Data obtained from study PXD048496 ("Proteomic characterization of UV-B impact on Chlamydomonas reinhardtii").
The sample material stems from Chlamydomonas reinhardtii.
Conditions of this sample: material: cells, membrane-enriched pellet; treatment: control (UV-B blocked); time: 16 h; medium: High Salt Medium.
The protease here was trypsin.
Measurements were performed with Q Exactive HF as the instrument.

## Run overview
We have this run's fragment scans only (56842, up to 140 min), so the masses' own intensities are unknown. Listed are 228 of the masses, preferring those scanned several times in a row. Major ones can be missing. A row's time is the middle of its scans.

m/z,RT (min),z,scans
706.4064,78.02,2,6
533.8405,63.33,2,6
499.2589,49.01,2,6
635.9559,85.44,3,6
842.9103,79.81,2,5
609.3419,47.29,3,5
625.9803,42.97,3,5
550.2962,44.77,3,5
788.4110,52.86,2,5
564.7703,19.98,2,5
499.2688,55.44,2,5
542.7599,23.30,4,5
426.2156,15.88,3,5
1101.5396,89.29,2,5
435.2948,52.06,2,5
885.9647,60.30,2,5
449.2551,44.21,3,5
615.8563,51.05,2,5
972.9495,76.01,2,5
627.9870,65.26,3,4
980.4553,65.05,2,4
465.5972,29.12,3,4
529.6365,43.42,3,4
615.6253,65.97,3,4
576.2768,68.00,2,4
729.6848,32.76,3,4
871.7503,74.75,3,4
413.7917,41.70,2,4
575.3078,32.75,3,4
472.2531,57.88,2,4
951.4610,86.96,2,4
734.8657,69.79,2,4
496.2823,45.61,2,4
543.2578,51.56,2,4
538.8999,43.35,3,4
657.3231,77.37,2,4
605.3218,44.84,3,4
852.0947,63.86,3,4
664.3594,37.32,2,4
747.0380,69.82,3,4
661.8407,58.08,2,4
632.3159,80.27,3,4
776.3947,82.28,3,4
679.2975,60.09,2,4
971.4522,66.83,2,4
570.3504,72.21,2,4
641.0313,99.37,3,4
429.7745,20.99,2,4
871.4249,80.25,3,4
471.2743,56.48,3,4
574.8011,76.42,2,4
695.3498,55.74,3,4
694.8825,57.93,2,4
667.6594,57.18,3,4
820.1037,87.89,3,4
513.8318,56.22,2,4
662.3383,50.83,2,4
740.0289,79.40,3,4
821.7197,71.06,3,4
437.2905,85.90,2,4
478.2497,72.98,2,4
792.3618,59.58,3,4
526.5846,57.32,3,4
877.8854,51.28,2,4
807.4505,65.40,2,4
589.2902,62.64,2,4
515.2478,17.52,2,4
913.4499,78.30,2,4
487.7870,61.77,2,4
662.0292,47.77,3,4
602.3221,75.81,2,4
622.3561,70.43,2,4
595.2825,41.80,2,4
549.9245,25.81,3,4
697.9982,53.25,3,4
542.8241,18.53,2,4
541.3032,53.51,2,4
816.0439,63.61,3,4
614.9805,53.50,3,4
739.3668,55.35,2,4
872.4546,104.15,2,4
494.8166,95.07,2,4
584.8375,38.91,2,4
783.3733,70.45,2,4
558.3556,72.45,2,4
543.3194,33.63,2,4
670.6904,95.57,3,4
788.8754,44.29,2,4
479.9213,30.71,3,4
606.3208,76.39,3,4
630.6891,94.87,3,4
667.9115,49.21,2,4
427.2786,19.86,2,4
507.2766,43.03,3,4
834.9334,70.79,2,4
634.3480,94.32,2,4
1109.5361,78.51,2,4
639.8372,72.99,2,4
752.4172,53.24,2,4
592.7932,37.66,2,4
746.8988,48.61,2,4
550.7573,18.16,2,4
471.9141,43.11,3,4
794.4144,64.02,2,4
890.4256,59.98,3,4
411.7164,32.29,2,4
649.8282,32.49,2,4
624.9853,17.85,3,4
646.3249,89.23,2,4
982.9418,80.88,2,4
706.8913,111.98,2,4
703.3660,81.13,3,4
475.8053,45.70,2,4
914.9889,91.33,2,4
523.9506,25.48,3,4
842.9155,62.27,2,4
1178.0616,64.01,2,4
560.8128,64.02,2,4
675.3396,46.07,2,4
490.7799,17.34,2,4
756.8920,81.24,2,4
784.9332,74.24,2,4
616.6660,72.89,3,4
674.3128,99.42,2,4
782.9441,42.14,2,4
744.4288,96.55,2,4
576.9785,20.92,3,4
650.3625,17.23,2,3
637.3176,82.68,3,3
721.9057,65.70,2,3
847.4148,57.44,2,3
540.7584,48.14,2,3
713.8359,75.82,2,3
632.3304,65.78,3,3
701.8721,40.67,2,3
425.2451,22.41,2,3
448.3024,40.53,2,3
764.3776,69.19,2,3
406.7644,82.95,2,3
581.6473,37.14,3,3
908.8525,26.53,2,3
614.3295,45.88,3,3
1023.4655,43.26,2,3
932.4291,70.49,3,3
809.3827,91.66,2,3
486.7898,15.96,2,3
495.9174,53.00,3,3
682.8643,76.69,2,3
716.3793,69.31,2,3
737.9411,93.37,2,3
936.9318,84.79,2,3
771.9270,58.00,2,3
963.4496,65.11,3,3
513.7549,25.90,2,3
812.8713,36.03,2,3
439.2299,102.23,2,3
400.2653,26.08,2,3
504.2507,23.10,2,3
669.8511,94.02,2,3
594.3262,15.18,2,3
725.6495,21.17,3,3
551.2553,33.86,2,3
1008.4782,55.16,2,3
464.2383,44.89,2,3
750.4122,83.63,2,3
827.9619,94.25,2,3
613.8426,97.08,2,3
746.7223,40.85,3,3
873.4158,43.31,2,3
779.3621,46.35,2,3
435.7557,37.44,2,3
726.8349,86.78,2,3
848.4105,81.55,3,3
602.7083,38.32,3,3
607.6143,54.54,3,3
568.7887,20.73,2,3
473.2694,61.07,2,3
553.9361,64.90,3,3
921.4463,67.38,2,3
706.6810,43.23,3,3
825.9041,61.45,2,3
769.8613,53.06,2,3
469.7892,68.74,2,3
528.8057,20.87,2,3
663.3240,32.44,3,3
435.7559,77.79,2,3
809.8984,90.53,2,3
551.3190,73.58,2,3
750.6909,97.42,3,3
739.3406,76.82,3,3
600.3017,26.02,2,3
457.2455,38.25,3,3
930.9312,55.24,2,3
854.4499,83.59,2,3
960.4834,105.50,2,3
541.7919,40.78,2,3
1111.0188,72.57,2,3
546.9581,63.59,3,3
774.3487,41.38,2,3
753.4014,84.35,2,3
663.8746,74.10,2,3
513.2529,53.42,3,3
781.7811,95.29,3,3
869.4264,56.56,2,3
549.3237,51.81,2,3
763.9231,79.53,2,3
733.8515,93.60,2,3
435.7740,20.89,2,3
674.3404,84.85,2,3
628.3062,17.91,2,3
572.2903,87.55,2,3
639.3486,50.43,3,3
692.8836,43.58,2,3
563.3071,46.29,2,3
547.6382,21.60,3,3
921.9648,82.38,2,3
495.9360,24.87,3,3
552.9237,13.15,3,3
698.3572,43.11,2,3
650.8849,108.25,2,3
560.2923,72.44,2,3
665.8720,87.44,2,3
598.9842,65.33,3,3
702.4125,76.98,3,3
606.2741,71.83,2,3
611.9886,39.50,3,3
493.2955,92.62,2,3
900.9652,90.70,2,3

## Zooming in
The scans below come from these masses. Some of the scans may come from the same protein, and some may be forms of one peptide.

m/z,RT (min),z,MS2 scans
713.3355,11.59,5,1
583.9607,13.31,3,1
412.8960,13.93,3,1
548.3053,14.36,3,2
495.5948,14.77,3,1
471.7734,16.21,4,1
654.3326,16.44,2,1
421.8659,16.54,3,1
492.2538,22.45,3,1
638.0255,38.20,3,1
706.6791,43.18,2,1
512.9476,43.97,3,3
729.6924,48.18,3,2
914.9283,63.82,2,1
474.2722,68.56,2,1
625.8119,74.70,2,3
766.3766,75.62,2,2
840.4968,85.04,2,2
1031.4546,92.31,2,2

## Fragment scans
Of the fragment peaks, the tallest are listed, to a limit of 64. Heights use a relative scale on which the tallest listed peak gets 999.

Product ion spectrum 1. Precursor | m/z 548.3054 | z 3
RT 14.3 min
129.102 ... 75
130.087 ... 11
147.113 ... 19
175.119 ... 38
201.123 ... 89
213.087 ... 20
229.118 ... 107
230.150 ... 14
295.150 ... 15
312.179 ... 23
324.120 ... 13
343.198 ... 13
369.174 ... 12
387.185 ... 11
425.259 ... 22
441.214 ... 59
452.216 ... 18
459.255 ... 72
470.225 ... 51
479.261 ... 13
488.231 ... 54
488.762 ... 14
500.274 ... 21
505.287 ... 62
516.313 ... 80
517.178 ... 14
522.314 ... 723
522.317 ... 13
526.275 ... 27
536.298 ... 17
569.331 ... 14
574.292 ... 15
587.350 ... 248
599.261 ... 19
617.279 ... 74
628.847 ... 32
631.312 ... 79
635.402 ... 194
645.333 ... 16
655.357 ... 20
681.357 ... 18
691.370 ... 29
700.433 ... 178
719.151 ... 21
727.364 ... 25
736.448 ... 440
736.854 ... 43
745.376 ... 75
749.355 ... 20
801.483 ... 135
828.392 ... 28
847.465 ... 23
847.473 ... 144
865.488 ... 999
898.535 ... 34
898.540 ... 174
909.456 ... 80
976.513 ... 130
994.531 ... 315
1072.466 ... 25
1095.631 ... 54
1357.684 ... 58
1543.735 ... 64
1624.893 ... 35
Fragment assignments: 147.113 = y1+ +K, 230.150 = y4++ +VNV, 516.313 = y5+ +G, 587.350 = y6+ +A, 700.433 = y7+ +L, 801.483 = y8+ +T, 898.535 = y9+ +P, 505.287 = y14+++, 488.231 = b4+, 617.279 = b5+ +E, 745.376 = b6+ +K, 129.102 = y1-H2O+, 130.087 = y1-NH3+, 343.198 = y3-NH3+, 569.331 = y11-H2O++, 213.087 = b2-H2O+, 470.225 = b4-H2O+, 599.261 = b5-H2O+, 727.364 = b6-H2O+
Sequence: [Acetyl]-STKEEKPTLAGVNVK
Estimated confidence: near certain

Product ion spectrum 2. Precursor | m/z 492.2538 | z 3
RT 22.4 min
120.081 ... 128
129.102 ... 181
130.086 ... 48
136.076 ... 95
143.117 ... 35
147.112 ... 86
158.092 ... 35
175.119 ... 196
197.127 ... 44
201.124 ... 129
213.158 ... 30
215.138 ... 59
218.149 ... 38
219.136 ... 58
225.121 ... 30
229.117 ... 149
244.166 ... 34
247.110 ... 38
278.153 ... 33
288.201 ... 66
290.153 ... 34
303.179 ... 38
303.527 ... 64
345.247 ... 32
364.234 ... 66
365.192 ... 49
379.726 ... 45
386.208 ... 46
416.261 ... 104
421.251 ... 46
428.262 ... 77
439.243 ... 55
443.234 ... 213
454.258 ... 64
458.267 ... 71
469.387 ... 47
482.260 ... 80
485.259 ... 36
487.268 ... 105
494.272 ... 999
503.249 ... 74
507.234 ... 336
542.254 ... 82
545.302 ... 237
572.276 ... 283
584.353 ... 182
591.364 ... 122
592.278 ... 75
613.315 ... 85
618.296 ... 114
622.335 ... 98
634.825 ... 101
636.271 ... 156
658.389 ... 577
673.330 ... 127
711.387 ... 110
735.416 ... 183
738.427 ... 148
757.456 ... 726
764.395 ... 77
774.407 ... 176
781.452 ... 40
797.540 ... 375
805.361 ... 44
Fragment assignments: 175.119 = y1+ +R, 303.179 = y2+ +Q, 507.234 = y4+ +GM[Oxidation], 636.271 = y5+ +E, 364.234 = b3+ +ILH, 421.251 = b4+ +G, 591.364 = b6+ +LG, 738.427 = b7+ +F, 158.092 = y1-NH3+, 443.234 = y4-CH4SO+, 572.276 = y5-CH4SO+, 673.330 = y6-CH4SO+, 120.081 = Imm-F
Sequence: ILHGLGFTEGM[Oxidation]QR
Estimated confidence: near certain

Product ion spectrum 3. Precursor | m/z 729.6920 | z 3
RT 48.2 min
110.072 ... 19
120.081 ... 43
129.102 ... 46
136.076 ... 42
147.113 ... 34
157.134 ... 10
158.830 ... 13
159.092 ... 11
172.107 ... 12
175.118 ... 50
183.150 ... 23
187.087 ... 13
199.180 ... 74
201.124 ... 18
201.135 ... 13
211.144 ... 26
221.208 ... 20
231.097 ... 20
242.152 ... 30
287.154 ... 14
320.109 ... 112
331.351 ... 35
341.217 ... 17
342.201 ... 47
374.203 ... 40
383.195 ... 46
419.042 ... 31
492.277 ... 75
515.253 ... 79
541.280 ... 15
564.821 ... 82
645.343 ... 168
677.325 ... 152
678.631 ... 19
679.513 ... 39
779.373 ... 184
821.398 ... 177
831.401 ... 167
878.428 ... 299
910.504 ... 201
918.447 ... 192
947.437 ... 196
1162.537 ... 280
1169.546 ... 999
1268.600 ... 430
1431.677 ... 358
Fragment assignments: 175.118 = y1+ +R, 645.343 = y5+, 831.401 = y7+ +AD, 918.447 = y8+ +S, 1169.546 = y11+ +GGH, 1268.600 = y12+ +V, 1431.677 = y13+ +Y, 821.398 = b16++, 199.180 = a2+, 183.150 = int. PI-CO, 211.144 = int. PI, 110.072 = Imm-H, 136.076 = Imm-Y, 159.092 = Imm-W
Sequence: LIGDM[Oxidation]PIYVGGHSADVWANR
Estimated confidence: very likely

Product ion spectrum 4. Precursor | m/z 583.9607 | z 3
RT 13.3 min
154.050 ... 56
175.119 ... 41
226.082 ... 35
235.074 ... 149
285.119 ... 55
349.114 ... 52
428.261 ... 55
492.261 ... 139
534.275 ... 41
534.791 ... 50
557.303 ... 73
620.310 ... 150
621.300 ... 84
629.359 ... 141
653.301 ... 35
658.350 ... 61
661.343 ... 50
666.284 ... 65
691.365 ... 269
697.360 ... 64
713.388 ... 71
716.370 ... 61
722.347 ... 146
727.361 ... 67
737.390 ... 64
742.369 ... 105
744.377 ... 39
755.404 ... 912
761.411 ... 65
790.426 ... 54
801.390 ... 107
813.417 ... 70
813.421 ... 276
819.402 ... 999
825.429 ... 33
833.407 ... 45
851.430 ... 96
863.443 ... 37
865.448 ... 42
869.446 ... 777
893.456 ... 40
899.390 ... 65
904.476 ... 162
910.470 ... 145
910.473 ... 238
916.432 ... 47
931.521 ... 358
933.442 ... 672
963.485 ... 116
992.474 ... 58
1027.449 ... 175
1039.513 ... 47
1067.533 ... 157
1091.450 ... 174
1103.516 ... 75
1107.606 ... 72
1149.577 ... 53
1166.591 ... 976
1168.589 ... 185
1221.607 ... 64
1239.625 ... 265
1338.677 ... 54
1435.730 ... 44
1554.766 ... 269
Fragment assignments: 175.119 = y1+ +R, 691.365 = y5+, 790.426 = y6+ +V, 904.476 = y7+ +N, 1067.533 = y8+ +Y, 534.275 = y8++, 1168.589 = y9+ +T, 1239.625 = y10+ +A, 620.310 = y10++, 1338.677 = y11+ +V, 1435.730 = y12+ +P, 1221.607 = y10-H2O+, 661.343 = y11-NH3++, 226.082 = b2-H2O+
Sequence: ENAPVATYNVHEHLR
Estimated confidence: near certain

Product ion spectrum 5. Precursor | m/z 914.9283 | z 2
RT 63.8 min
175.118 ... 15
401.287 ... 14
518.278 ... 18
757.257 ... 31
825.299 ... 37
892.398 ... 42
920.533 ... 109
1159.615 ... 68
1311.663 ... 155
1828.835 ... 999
Fragment assignments: 175.118 = y1+ +R, 401.287 = y3+ +LI, 920.533 = y7+, 518.278 = y8++ +D, 1311.663 = y10+ +FE, 1828.835 = p+
Sequence: [Gln->pyro-Glu]-QYAGDFEDYRAELIR
Estimated confidence: very likely

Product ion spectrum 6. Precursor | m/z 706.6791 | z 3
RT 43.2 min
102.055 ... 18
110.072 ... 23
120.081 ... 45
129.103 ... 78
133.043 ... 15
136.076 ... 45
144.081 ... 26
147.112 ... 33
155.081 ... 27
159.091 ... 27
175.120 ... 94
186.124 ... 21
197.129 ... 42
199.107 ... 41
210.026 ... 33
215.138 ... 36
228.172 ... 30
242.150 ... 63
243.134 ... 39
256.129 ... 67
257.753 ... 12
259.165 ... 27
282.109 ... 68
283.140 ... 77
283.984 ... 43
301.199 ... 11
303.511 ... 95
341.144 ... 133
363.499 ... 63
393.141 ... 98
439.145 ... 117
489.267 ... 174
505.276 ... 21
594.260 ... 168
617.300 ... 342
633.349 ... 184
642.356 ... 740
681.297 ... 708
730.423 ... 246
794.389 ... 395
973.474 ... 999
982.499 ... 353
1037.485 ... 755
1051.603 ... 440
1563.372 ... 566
Fragment assignments: 175.120 = y1+ +R, 594.260 = y5+, 681.297 = y6+ +S, 794.389 = y7+ +I, 1037.485 = y9+ +NE, 228.172 = b2+ +KV, 642.356 = b5+ +WLD, 982.499 = b8+ +PNE, 617.300 = y6-CH4SO+, 973.474 = y9-CH4SO+, 215.138 = int. EI-CO, 243.134 = int. EI, 341.144 = int. PNE, 102.055 = Imm-E, 159.091 = Imm-W
Sequence: KVWLDPNEVNEISM[Oxidation]ANSR
Estimated confidence: very likely

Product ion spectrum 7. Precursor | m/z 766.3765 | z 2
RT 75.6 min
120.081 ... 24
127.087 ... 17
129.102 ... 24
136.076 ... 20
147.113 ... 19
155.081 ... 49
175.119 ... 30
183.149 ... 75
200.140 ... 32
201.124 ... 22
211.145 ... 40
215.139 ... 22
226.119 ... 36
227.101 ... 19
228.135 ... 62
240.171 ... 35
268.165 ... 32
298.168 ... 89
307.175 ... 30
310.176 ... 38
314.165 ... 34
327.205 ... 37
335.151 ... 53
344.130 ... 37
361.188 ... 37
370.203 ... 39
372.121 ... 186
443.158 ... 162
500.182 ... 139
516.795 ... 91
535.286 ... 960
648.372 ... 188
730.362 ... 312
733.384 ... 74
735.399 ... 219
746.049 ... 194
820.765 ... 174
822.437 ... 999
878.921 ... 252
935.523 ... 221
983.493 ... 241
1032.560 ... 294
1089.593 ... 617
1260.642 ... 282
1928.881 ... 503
Fragment assignments: 147.113 = y1+ +K, 310.176 = y2+ +Y, 535.286 = y5+ +PAG, 648.372 = y6+ +L, 735.399 = y7+ +S, 822.437 = y8+ +S, 935.523 = y9+ +L, 1032.560 = y10+ +P, 516.795 = y10++, 1089.593 = y11+ +G, 372.121 = b3+ +C[Pyro-carbamidomethyl]DL, 443.158 = b4+ +A, 500.182 = b5+ +G, 129.102 = y1-H2O+, 344.130 = a3+, 127.087 = int. GP-CO, 155.081 = int. GP, 183.149 = int. PL-CO, 201.124 = int. LS, 211.145 = int. PL, 226.119 = int. AGP, 268.165 = int. GPL, 136.076 = Imm-Y
Sequence: C[Pyro-carbamidomethyl]DLAGPLSSLPAGYK
Estimated confidence: likely

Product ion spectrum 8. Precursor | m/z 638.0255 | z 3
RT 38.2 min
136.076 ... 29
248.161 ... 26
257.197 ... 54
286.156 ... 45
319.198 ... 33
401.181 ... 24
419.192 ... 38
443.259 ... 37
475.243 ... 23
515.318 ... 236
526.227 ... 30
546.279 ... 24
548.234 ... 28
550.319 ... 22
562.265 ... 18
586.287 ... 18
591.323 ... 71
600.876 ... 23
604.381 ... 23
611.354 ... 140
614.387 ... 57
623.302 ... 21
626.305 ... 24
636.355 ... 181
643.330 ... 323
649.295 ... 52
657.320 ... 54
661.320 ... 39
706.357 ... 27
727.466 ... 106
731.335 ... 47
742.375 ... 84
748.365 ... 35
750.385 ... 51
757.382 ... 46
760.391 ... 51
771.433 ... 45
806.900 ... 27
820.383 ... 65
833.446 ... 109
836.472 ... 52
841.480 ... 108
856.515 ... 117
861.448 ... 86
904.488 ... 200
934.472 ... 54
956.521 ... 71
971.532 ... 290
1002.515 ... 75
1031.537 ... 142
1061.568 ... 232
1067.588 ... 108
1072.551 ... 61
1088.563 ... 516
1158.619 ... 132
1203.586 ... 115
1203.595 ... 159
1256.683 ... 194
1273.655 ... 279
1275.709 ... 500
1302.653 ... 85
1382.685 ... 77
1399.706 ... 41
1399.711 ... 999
Fragment assignments: 443.259 = y4+, 611.354 = y6+ +PA, 591.323 = b6+, 833.446 = b8+ +LE, 904.488 = b9+ +A, 841.480 = y17-H2O++
Sequence: [Formyl]-LAAGLHLEAPATKPAPAQK
Estimated confidence: long shot

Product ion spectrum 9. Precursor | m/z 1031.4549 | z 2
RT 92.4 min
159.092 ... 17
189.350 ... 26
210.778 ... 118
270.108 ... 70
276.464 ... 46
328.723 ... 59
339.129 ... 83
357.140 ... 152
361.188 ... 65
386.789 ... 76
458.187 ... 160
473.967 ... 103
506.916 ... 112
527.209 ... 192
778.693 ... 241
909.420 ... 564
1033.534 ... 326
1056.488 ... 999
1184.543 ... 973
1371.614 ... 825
Fragment assignments: 361.188 = y3+ +GER, 909.420 = y7+, 1056.488 = y8+ +F, 1184.543 = y9+ +Q, 270.108 = b3-H2O+, 357.140 = b4-H2O+, 458.187 = b5-H2O+, 159.092 = Imm-W
Sequence: [Acetyl]-ASSSTSEWQFLQC[Carbamidomethyl]FGER
Estimated confidence: very likely

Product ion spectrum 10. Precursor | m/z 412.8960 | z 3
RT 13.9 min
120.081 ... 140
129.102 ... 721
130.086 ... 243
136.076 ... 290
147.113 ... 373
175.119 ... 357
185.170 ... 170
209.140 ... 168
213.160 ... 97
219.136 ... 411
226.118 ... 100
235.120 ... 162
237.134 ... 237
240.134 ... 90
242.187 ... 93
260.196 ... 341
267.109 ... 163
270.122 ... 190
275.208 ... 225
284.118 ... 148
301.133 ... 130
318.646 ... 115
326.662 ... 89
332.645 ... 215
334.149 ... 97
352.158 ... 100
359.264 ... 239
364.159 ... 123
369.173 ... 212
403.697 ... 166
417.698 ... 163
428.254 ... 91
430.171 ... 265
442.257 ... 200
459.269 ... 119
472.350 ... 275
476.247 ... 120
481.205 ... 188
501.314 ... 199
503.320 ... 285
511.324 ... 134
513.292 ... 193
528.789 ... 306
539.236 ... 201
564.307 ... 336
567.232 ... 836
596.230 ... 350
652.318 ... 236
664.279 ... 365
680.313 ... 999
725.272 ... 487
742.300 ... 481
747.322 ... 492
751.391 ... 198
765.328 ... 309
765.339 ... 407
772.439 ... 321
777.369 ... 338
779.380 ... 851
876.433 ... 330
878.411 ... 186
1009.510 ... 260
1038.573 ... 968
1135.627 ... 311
Fragment assignments: 147.113 = y1+ +K, 260.196 = y2+ +L, 359.264 = y3+ +V, 472.350 = y4+ +L, 1038.573 = y8+, 1135.627 = y9+ +P, 765.328 = b6+, 878.411 = b7+ +L, 129.102 = y1-H2O+, 130.086 = y1-NH3+, 242.187 = y2-H2O+, 442.257 = y7-H2O++, 747.322 = b6-H2O+, 364.159 = int. PHE, 430.171 = int. HEY, 567.232 = int. HEYH, 664.279 = int. PHEYH, 777.369 = int. PHEYHL, 136.076 = Imm-Y
Sequence: TPHEYHLVLK
Estimated confidence: near certain

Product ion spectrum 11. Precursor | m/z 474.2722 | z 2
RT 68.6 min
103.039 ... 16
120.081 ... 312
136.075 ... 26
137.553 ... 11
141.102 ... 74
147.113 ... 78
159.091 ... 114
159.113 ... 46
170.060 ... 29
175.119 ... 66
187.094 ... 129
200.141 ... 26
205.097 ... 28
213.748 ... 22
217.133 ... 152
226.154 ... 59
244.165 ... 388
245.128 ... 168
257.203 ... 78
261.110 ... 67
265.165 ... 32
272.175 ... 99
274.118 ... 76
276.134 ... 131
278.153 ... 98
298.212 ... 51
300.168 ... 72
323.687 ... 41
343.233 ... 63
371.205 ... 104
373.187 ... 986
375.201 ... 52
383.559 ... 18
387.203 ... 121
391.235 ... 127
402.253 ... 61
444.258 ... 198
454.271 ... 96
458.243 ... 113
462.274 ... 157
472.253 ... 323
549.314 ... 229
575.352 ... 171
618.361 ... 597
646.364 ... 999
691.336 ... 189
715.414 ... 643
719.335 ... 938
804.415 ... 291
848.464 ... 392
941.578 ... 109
Fragment assignments: 147.113 = y1+ +K, 278.153 = y2+ +M, 391.235 = y3+ +L, 462.274 = y4+ +A, 575.352 = y5+ +L, 848.464 = y7+ +SW, 373.187 = b3+ +VSW, 159.113 = a2+, 298.212 = int. LAL, 371.205 = int. WLA, 387.203 = int. SWL, 458.243 = int. SWLA, 159.091 = Imm-W
Sequence: VSWLALMK
Estimated confidence: near certain

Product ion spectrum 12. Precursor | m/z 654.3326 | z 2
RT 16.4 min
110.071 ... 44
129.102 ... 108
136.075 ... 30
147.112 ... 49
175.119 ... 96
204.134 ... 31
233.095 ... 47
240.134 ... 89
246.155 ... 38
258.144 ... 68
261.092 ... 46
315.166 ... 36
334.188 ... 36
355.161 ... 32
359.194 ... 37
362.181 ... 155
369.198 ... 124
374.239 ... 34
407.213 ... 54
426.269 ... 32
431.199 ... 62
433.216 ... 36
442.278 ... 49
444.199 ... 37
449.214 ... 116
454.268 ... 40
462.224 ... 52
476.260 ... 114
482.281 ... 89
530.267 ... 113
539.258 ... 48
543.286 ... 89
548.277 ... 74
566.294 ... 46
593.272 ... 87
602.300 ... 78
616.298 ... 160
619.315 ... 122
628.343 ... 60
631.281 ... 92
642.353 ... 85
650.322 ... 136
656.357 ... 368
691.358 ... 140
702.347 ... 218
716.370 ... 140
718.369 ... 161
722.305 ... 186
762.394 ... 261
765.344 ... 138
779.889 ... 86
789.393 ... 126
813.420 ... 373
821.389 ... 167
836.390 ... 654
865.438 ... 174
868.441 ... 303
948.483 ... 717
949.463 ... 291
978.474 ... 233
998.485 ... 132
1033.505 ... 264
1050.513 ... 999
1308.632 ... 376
Fragment assignments: 175.119 = y1+ +R, 246.155 = y2+ +A, 650.322 = y5+ +QFE, 765.344 = y6+ +D, 836.390 = y7+ +A, 949.463 = y8+ +I, 1050.513 = y9+ +T, 258.144 = b2+ +EK, 359.194 = b3+ +T, 1033.505 = y9-NH3+, 240.134 = b2-H2O+, 454.268 = b4-H2O+
Sequence: EKTIADQFEAR
Estimated confidence: near certain

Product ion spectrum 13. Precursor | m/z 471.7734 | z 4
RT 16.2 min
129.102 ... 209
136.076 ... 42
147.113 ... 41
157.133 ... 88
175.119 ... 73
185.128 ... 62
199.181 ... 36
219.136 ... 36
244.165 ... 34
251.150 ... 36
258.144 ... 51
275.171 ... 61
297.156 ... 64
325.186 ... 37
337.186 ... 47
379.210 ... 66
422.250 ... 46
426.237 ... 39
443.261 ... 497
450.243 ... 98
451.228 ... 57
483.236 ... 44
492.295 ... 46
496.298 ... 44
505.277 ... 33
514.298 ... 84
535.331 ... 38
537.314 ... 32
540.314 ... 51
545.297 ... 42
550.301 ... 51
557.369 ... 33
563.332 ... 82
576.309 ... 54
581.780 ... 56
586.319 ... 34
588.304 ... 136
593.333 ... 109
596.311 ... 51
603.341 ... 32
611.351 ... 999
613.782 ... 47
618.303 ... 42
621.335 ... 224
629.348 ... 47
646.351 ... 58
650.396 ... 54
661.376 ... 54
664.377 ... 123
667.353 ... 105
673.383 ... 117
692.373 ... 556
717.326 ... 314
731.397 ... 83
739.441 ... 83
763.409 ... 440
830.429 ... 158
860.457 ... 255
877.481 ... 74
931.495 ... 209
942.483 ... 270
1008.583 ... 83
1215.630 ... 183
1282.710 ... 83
Fragment assignments: 147.113 = y1+ +K, 275.171 = y2+ +Q, 443.261 = y4+ +PA, 514.298 = y5+ +A, 611.351 = y6+ +P, 739.441 = y7+ +K, 1008.583 = y10+ +PAT, 540.314 = y11++ +A, 661.376 = y13++ +LE, 185.128 = b2+ +LA, 563.332 = b6+, 129.102 = y1-H2O+, 258.144 = y2-NH3+, 426.237 = y4-NH3+, 877.481 = y18-NH3++, 157.133 = a2+, 535.331 = a6+, 297.156 = int. PAQ, 337.186 = int. PAPA, 379.210 = int. AGLH, 451.228 = int. HLEA
Sequence: LAAGLHLEAPATKPAPAQK
Estimated confidence: near certain

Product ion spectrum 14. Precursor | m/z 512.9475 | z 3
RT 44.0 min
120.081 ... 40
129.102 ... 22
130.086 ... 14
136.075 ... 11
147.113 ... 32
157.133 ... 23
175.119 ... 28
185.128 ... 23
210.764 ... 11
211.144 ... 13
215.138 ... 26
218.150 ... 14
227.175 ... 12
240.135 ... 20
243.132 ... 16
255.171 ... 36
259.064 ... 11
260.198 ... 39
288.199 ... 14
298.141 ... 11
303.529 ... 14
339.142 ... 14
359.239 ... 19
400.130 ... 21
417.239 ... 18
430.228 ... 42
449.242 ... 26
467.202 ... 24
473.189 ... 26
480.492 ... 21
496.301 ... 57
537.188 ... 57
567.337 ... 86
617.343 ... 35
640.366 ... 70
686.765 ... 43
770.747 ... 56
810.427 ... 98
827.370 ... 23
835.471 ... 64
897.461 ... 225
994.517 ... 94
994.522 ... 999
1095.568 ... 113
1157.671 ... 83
Fragment assignments: 175.119 = y1+ +R, 288.199 = y2+ +L, 359.239 = y3+ +A, 496.301 = y4+ +H, 567.337 = y5+ +A, 810.427 = y7+ +GW, 897.461 = y8+ +S, 449.242 = y8++, 994.522 = y9+ +P, 1095.568 = y10+ +T, 185.128 = b2+ +LA, 640.366 = b7+, 157.133 = a2+, 215.138 = int. LT
Sequence: LAGSLTPSGWAHALR
Estimated confidence: near certain

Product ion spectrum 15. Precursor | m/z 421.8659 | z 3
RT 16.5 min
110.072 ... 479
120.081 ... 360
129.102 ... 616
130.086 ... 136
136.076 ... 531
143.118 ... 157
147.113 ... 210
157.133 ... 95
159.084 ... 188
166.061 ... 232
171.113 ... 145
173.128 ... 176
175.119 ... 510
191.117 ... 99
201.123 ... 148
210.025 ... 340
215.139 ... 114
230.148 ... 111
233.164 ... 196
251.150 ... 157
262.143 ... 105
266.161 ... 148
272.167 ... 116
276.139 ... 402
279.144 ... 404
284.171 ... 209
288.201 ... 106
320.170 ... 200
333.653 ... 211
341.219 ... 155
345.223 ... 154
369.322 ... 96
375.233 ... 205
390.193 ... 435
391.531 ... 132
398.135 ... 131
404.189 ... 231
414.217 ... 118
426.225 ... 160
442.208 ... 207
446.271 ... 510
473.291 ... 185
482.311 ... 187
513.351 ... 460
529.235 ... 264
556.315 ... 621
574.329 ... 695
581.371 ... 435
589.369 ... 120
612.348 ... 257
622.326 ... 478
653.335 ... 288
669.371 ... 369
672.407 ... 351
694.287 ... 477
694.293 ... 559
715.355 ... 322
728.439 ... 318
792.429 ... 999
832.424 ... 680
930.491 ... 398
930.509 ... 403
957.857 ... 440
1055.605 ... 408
Fragment assignments: 147.113 = y1+ +K, 166.061 = b1+ +[Formyl]-H, 279.144 = b2+ +L, 442.208 = b3+ +Y, 694.293 = b5+ +HD, 404.189 = b6++ +L, 129.102 = y1-H2O+, 130.086 = y1-NH3+, 230.148 = y2-CH4SO+, 276.139 = y2-H2O+, 251.150 = a2+, 414.217 = a3+, 110.072 = Imm-H, 136.076 = Imm-Y
Sequence: [Formyl]-HLYHDLYM[Oxidation]K
Estimated confidence: likely

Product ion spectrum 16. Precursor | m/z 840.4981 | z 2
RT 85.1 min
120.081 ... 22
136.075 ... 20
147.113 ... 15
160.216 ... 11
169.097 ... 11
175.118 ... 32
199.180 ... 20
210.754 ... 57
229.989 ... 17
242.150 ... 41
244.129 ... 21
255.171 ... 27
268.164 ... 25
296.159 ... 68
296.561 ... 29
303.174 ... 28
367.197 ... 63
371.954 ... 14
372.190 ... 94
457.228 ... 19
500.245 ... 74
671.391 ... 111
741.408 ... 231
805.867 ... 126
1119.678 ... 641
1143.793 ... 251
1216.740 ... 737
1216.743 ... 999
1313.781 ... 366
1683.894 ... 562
Fragment assignments: 175.118 = y1+ +R, 1119.678 = y11+, 1216.740 = y12+ +P, 1313.781 = y13+ +P, 296.159 = b3+ +[Gln->pyro-Glu]-QLA, 367.197 = b4+ +A, 268.164 = a3+, 169.097 = int. AP, 244.129 = int. ATA
Sequence: [Gln->pyro-Glu]-QLAAPPPATAPALLPLR
Estimated confidence: very likely

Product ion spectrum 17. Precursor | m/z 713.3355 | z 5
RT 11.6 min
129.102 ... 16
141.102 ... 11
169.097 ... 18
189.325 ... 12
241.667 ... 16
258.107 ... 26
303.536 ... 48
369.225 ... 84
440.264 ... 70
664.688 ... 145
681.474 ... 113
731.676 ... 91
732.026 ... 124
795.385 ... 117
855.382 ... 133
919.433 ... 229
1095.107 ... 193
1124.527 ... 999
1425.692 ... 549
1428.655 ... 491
Fragment assignments: 369.225 = y3+ +PPR, 440.264 = y4+ +A, 1124.527 = y12+, 919.433 = y20++, 1428.655 = b14+, 141.102 = int. PA-CO, 169.097 = int. PA, 258.107 = int. AAD
Sequence: KAEAADKAEDAEAQPAEGAEGAEAKPESGGEGAAPPR
Estimated confidence: toss-up

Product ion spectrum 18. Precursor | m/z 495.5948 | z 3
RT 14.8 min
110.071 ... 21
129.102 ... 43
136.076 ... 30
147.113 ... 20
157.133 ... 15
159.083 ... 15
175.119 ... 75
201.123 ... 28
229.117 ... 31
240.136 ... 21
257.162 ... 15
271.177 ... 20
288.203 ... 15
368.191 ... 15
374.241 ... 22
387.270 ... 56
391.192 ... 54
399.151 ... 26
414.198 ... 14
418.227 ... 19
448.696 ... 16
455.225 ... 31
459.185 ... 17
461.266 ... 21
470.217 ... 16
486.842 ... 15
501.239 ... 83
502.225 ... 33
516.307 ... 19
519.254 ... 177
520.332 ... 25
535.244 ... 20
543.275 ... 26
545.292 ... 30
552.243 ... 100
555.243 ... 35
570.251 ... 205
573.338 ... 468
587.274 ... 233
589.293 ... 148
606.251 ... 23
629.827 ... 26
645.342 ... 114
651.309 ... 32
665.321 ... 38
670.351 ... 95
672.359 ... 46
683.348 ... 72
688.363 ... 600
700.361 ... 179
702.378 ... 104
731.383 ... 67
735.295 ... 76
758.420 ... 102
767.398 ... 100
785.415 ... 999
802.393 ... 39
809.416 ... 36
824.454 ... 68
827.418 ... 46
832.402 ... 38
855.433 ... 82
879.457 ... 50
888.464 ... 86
Fragment assignments: 175.119 = y1+ +R, 288.203 = y2+ +L, 387.270 = y3+ +V, 573.338 = y5+ +GE, 688.363 = y6+ +D, 785.415 = y7+ +P, 257.162 = b2+ +KQ, 587.274 = b5+ +ESN, 700.361 = b6+ +L, 271.177 = y2-NH3+, 670.351 = y6-H2O+, 767.398 = y7-H2O+, 240.136 = b2-NH3+, 368.191 = b3-H2O+, 455.225 = b4-H2O+, 570.251 = b5-NH3+, 201.123 = int. EV-CO, 229.117 = int. EV, 399.151 = int. PDGE, 459.185 = int. QESN
Sequence: KQESNLPDGEVLR
Estimated confidence: near certain

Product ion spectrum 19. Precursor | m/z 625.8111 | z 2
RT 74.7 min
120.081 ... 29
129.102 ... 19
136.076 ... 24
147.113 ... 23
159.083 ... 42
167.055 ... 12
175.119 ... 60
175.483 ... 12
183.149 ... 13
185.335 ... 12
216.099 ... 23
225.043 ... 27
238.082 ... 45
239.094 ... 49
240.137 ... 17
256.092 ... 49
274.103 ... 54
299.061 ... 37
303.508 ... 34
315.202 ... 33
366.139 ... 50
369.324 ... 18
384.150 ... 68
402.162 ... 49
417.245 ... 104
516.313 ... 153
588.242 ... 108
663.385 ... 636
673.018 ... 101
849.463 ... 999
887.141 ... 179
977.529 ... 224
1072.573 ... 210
Fragment assignments: 175.119 = y1+ +R, 417.245 = y3+ +LE, 516.313 = y4+ +V, 663.385 = y5+ +F, 849.463 = y6+ +W, 977.529 = y7+ +Q, 274.103 = b3+ +[Formyl]-GTS, 402.162 = b4+ +Q, 588.242 = b5+ +W, 256.092 = b3-H2O+, 384.150 = b4-H2O+, 216.099 = int. SQ, 120.081 = Imm-F
Sequence: [Formyl]-GTSQWFVLER
Estimated confidence: very likely

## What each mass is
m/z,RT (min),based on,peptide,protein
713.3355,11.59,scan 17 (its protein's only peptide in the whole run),KAEAADKAEDAEAQPAEGAEGAEAKPESGGEGAAPPR (uncertain),"Uncharacterized protein (A0A2K3CV53), if the peptide is right (rests on one peptide)"
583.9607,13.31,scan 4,ENAPVATYNVHEHLR,Serine/threonine-protein phosphatase 2A 55 kDa regulatory subunit B (A8JCR1)
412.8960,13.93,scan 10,TPHEYHLVLK,Uncharacterized protein (A8IP37)
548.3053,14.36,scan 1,[Acetyl]-STKEEKPTLAGVNVK,Uncharacterized protein (A8IP37)
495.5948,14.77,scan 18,KQESNLPDGEVLR,Uncharacterized protein (A8IP37)
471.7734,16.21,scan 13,LAAGLHLEAPATKPAPAQK,Ribosomal protein L19 (A8IA18)
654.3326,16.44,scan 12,EKTIADQFEAR,Ribosomal protein L19 (A8IA18)
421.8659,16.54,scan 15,[Formyl]-HLYHDLYM[Oxidation]K (uncertain),"Ribosomal protein L19 (A8IA18), if the peptide is right"
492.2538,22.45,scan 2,ILHGLGFTEGM[Oxidation]QR,ABC transporter domain-containing protein (A0A2K3E754)
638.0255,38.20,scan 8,[Formyl]-LAAGLHLEAPATKPAPAQK (only a guess),"Ribosomal protein L19 (A8IA18), if the peptide is right"
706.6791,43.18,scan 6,KVWLDPNEVNEISM[Oxidation]ANSR,Ribosomal protein L19 (A8IA18)
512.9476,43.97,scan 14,LAGSLTPSGWAHALR,Uncharacterized protein (A8J7S1)
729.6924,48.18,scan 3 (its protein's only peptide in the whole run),LIGDM[Oxidation]PIYVGGHSADVWANR,STA11 (rests on one peptide)
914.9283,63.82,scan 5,[Gln->pyro-Glu]-QYAGDFEDYRAELIR,ABC transporter domain-containing protein (A0A2K3E754)
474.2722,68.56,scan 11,VSWLALMK,Uncharacterized protein (A8IP37)
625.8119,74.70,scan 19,[Formyl]-GTSQWFVLER,Uncharacterized protein (A8J7S1)
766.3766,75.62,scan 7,C[Pyro-carbamidomethyl]DLAGPLSSLPAGYK (uncertain),"Uncharacterized protein (A8J7S1), if the peptide is right"
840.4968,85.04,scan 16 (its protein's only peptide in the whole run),[Gln->pyro-Glu]-QLAAPPPATAPALLPLR,Pherophorin domain-containing protein (A0A2K3DYH1) (rests on one peptide)
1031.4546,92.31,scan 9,[Acetyl]-ASSSTSEWQFLQC[Carbamidomethyl]FGER,Serine/threonine-protein phosphatase 2A 55 kDa regulatory subunit B (A8JCR1)

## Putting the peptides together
- Scans 1, 10, 11 and 18: 4 peptides of Uncharacterized protein (CHLRE_06g298350v5, A8IP37). These scans cover residues 2-16, 235-244 and 294-314 of its 425 residues.
- Scans 2 and 5: 2 peptides of ABC transporter domain-containing protein (CHLRE_01g034950v5, A0A2K3E754). These scans cover residues 321-333 and 717-731 of its 740 residues.
- Scans 4 and 9: 2 peptides of Serine/threonine-protein phosphatase 2A 55 kDa regulatory subunit B (CHLRE_01g055420v5, A8JCR1). These scans cover residues 2-18 and 342-356 of its 478 residues.
- Scans 6, 12 and 13: 3 peptides of Ribosomal protein L19 (CHLRE_02g075700v5, A8IA18). These scans cover residues 21-38, 152-162 and 181-199 of its 200 residues. Scans 8 and 15 may belong here too.
- Scans 14 and 19: 2 peptides of Uncharacterized protein (CHLRE_09g406600v5, A8J7S1). These scans cover residues 34-48 and 284-293 of its 354 residues. Scan 7 may belong here too.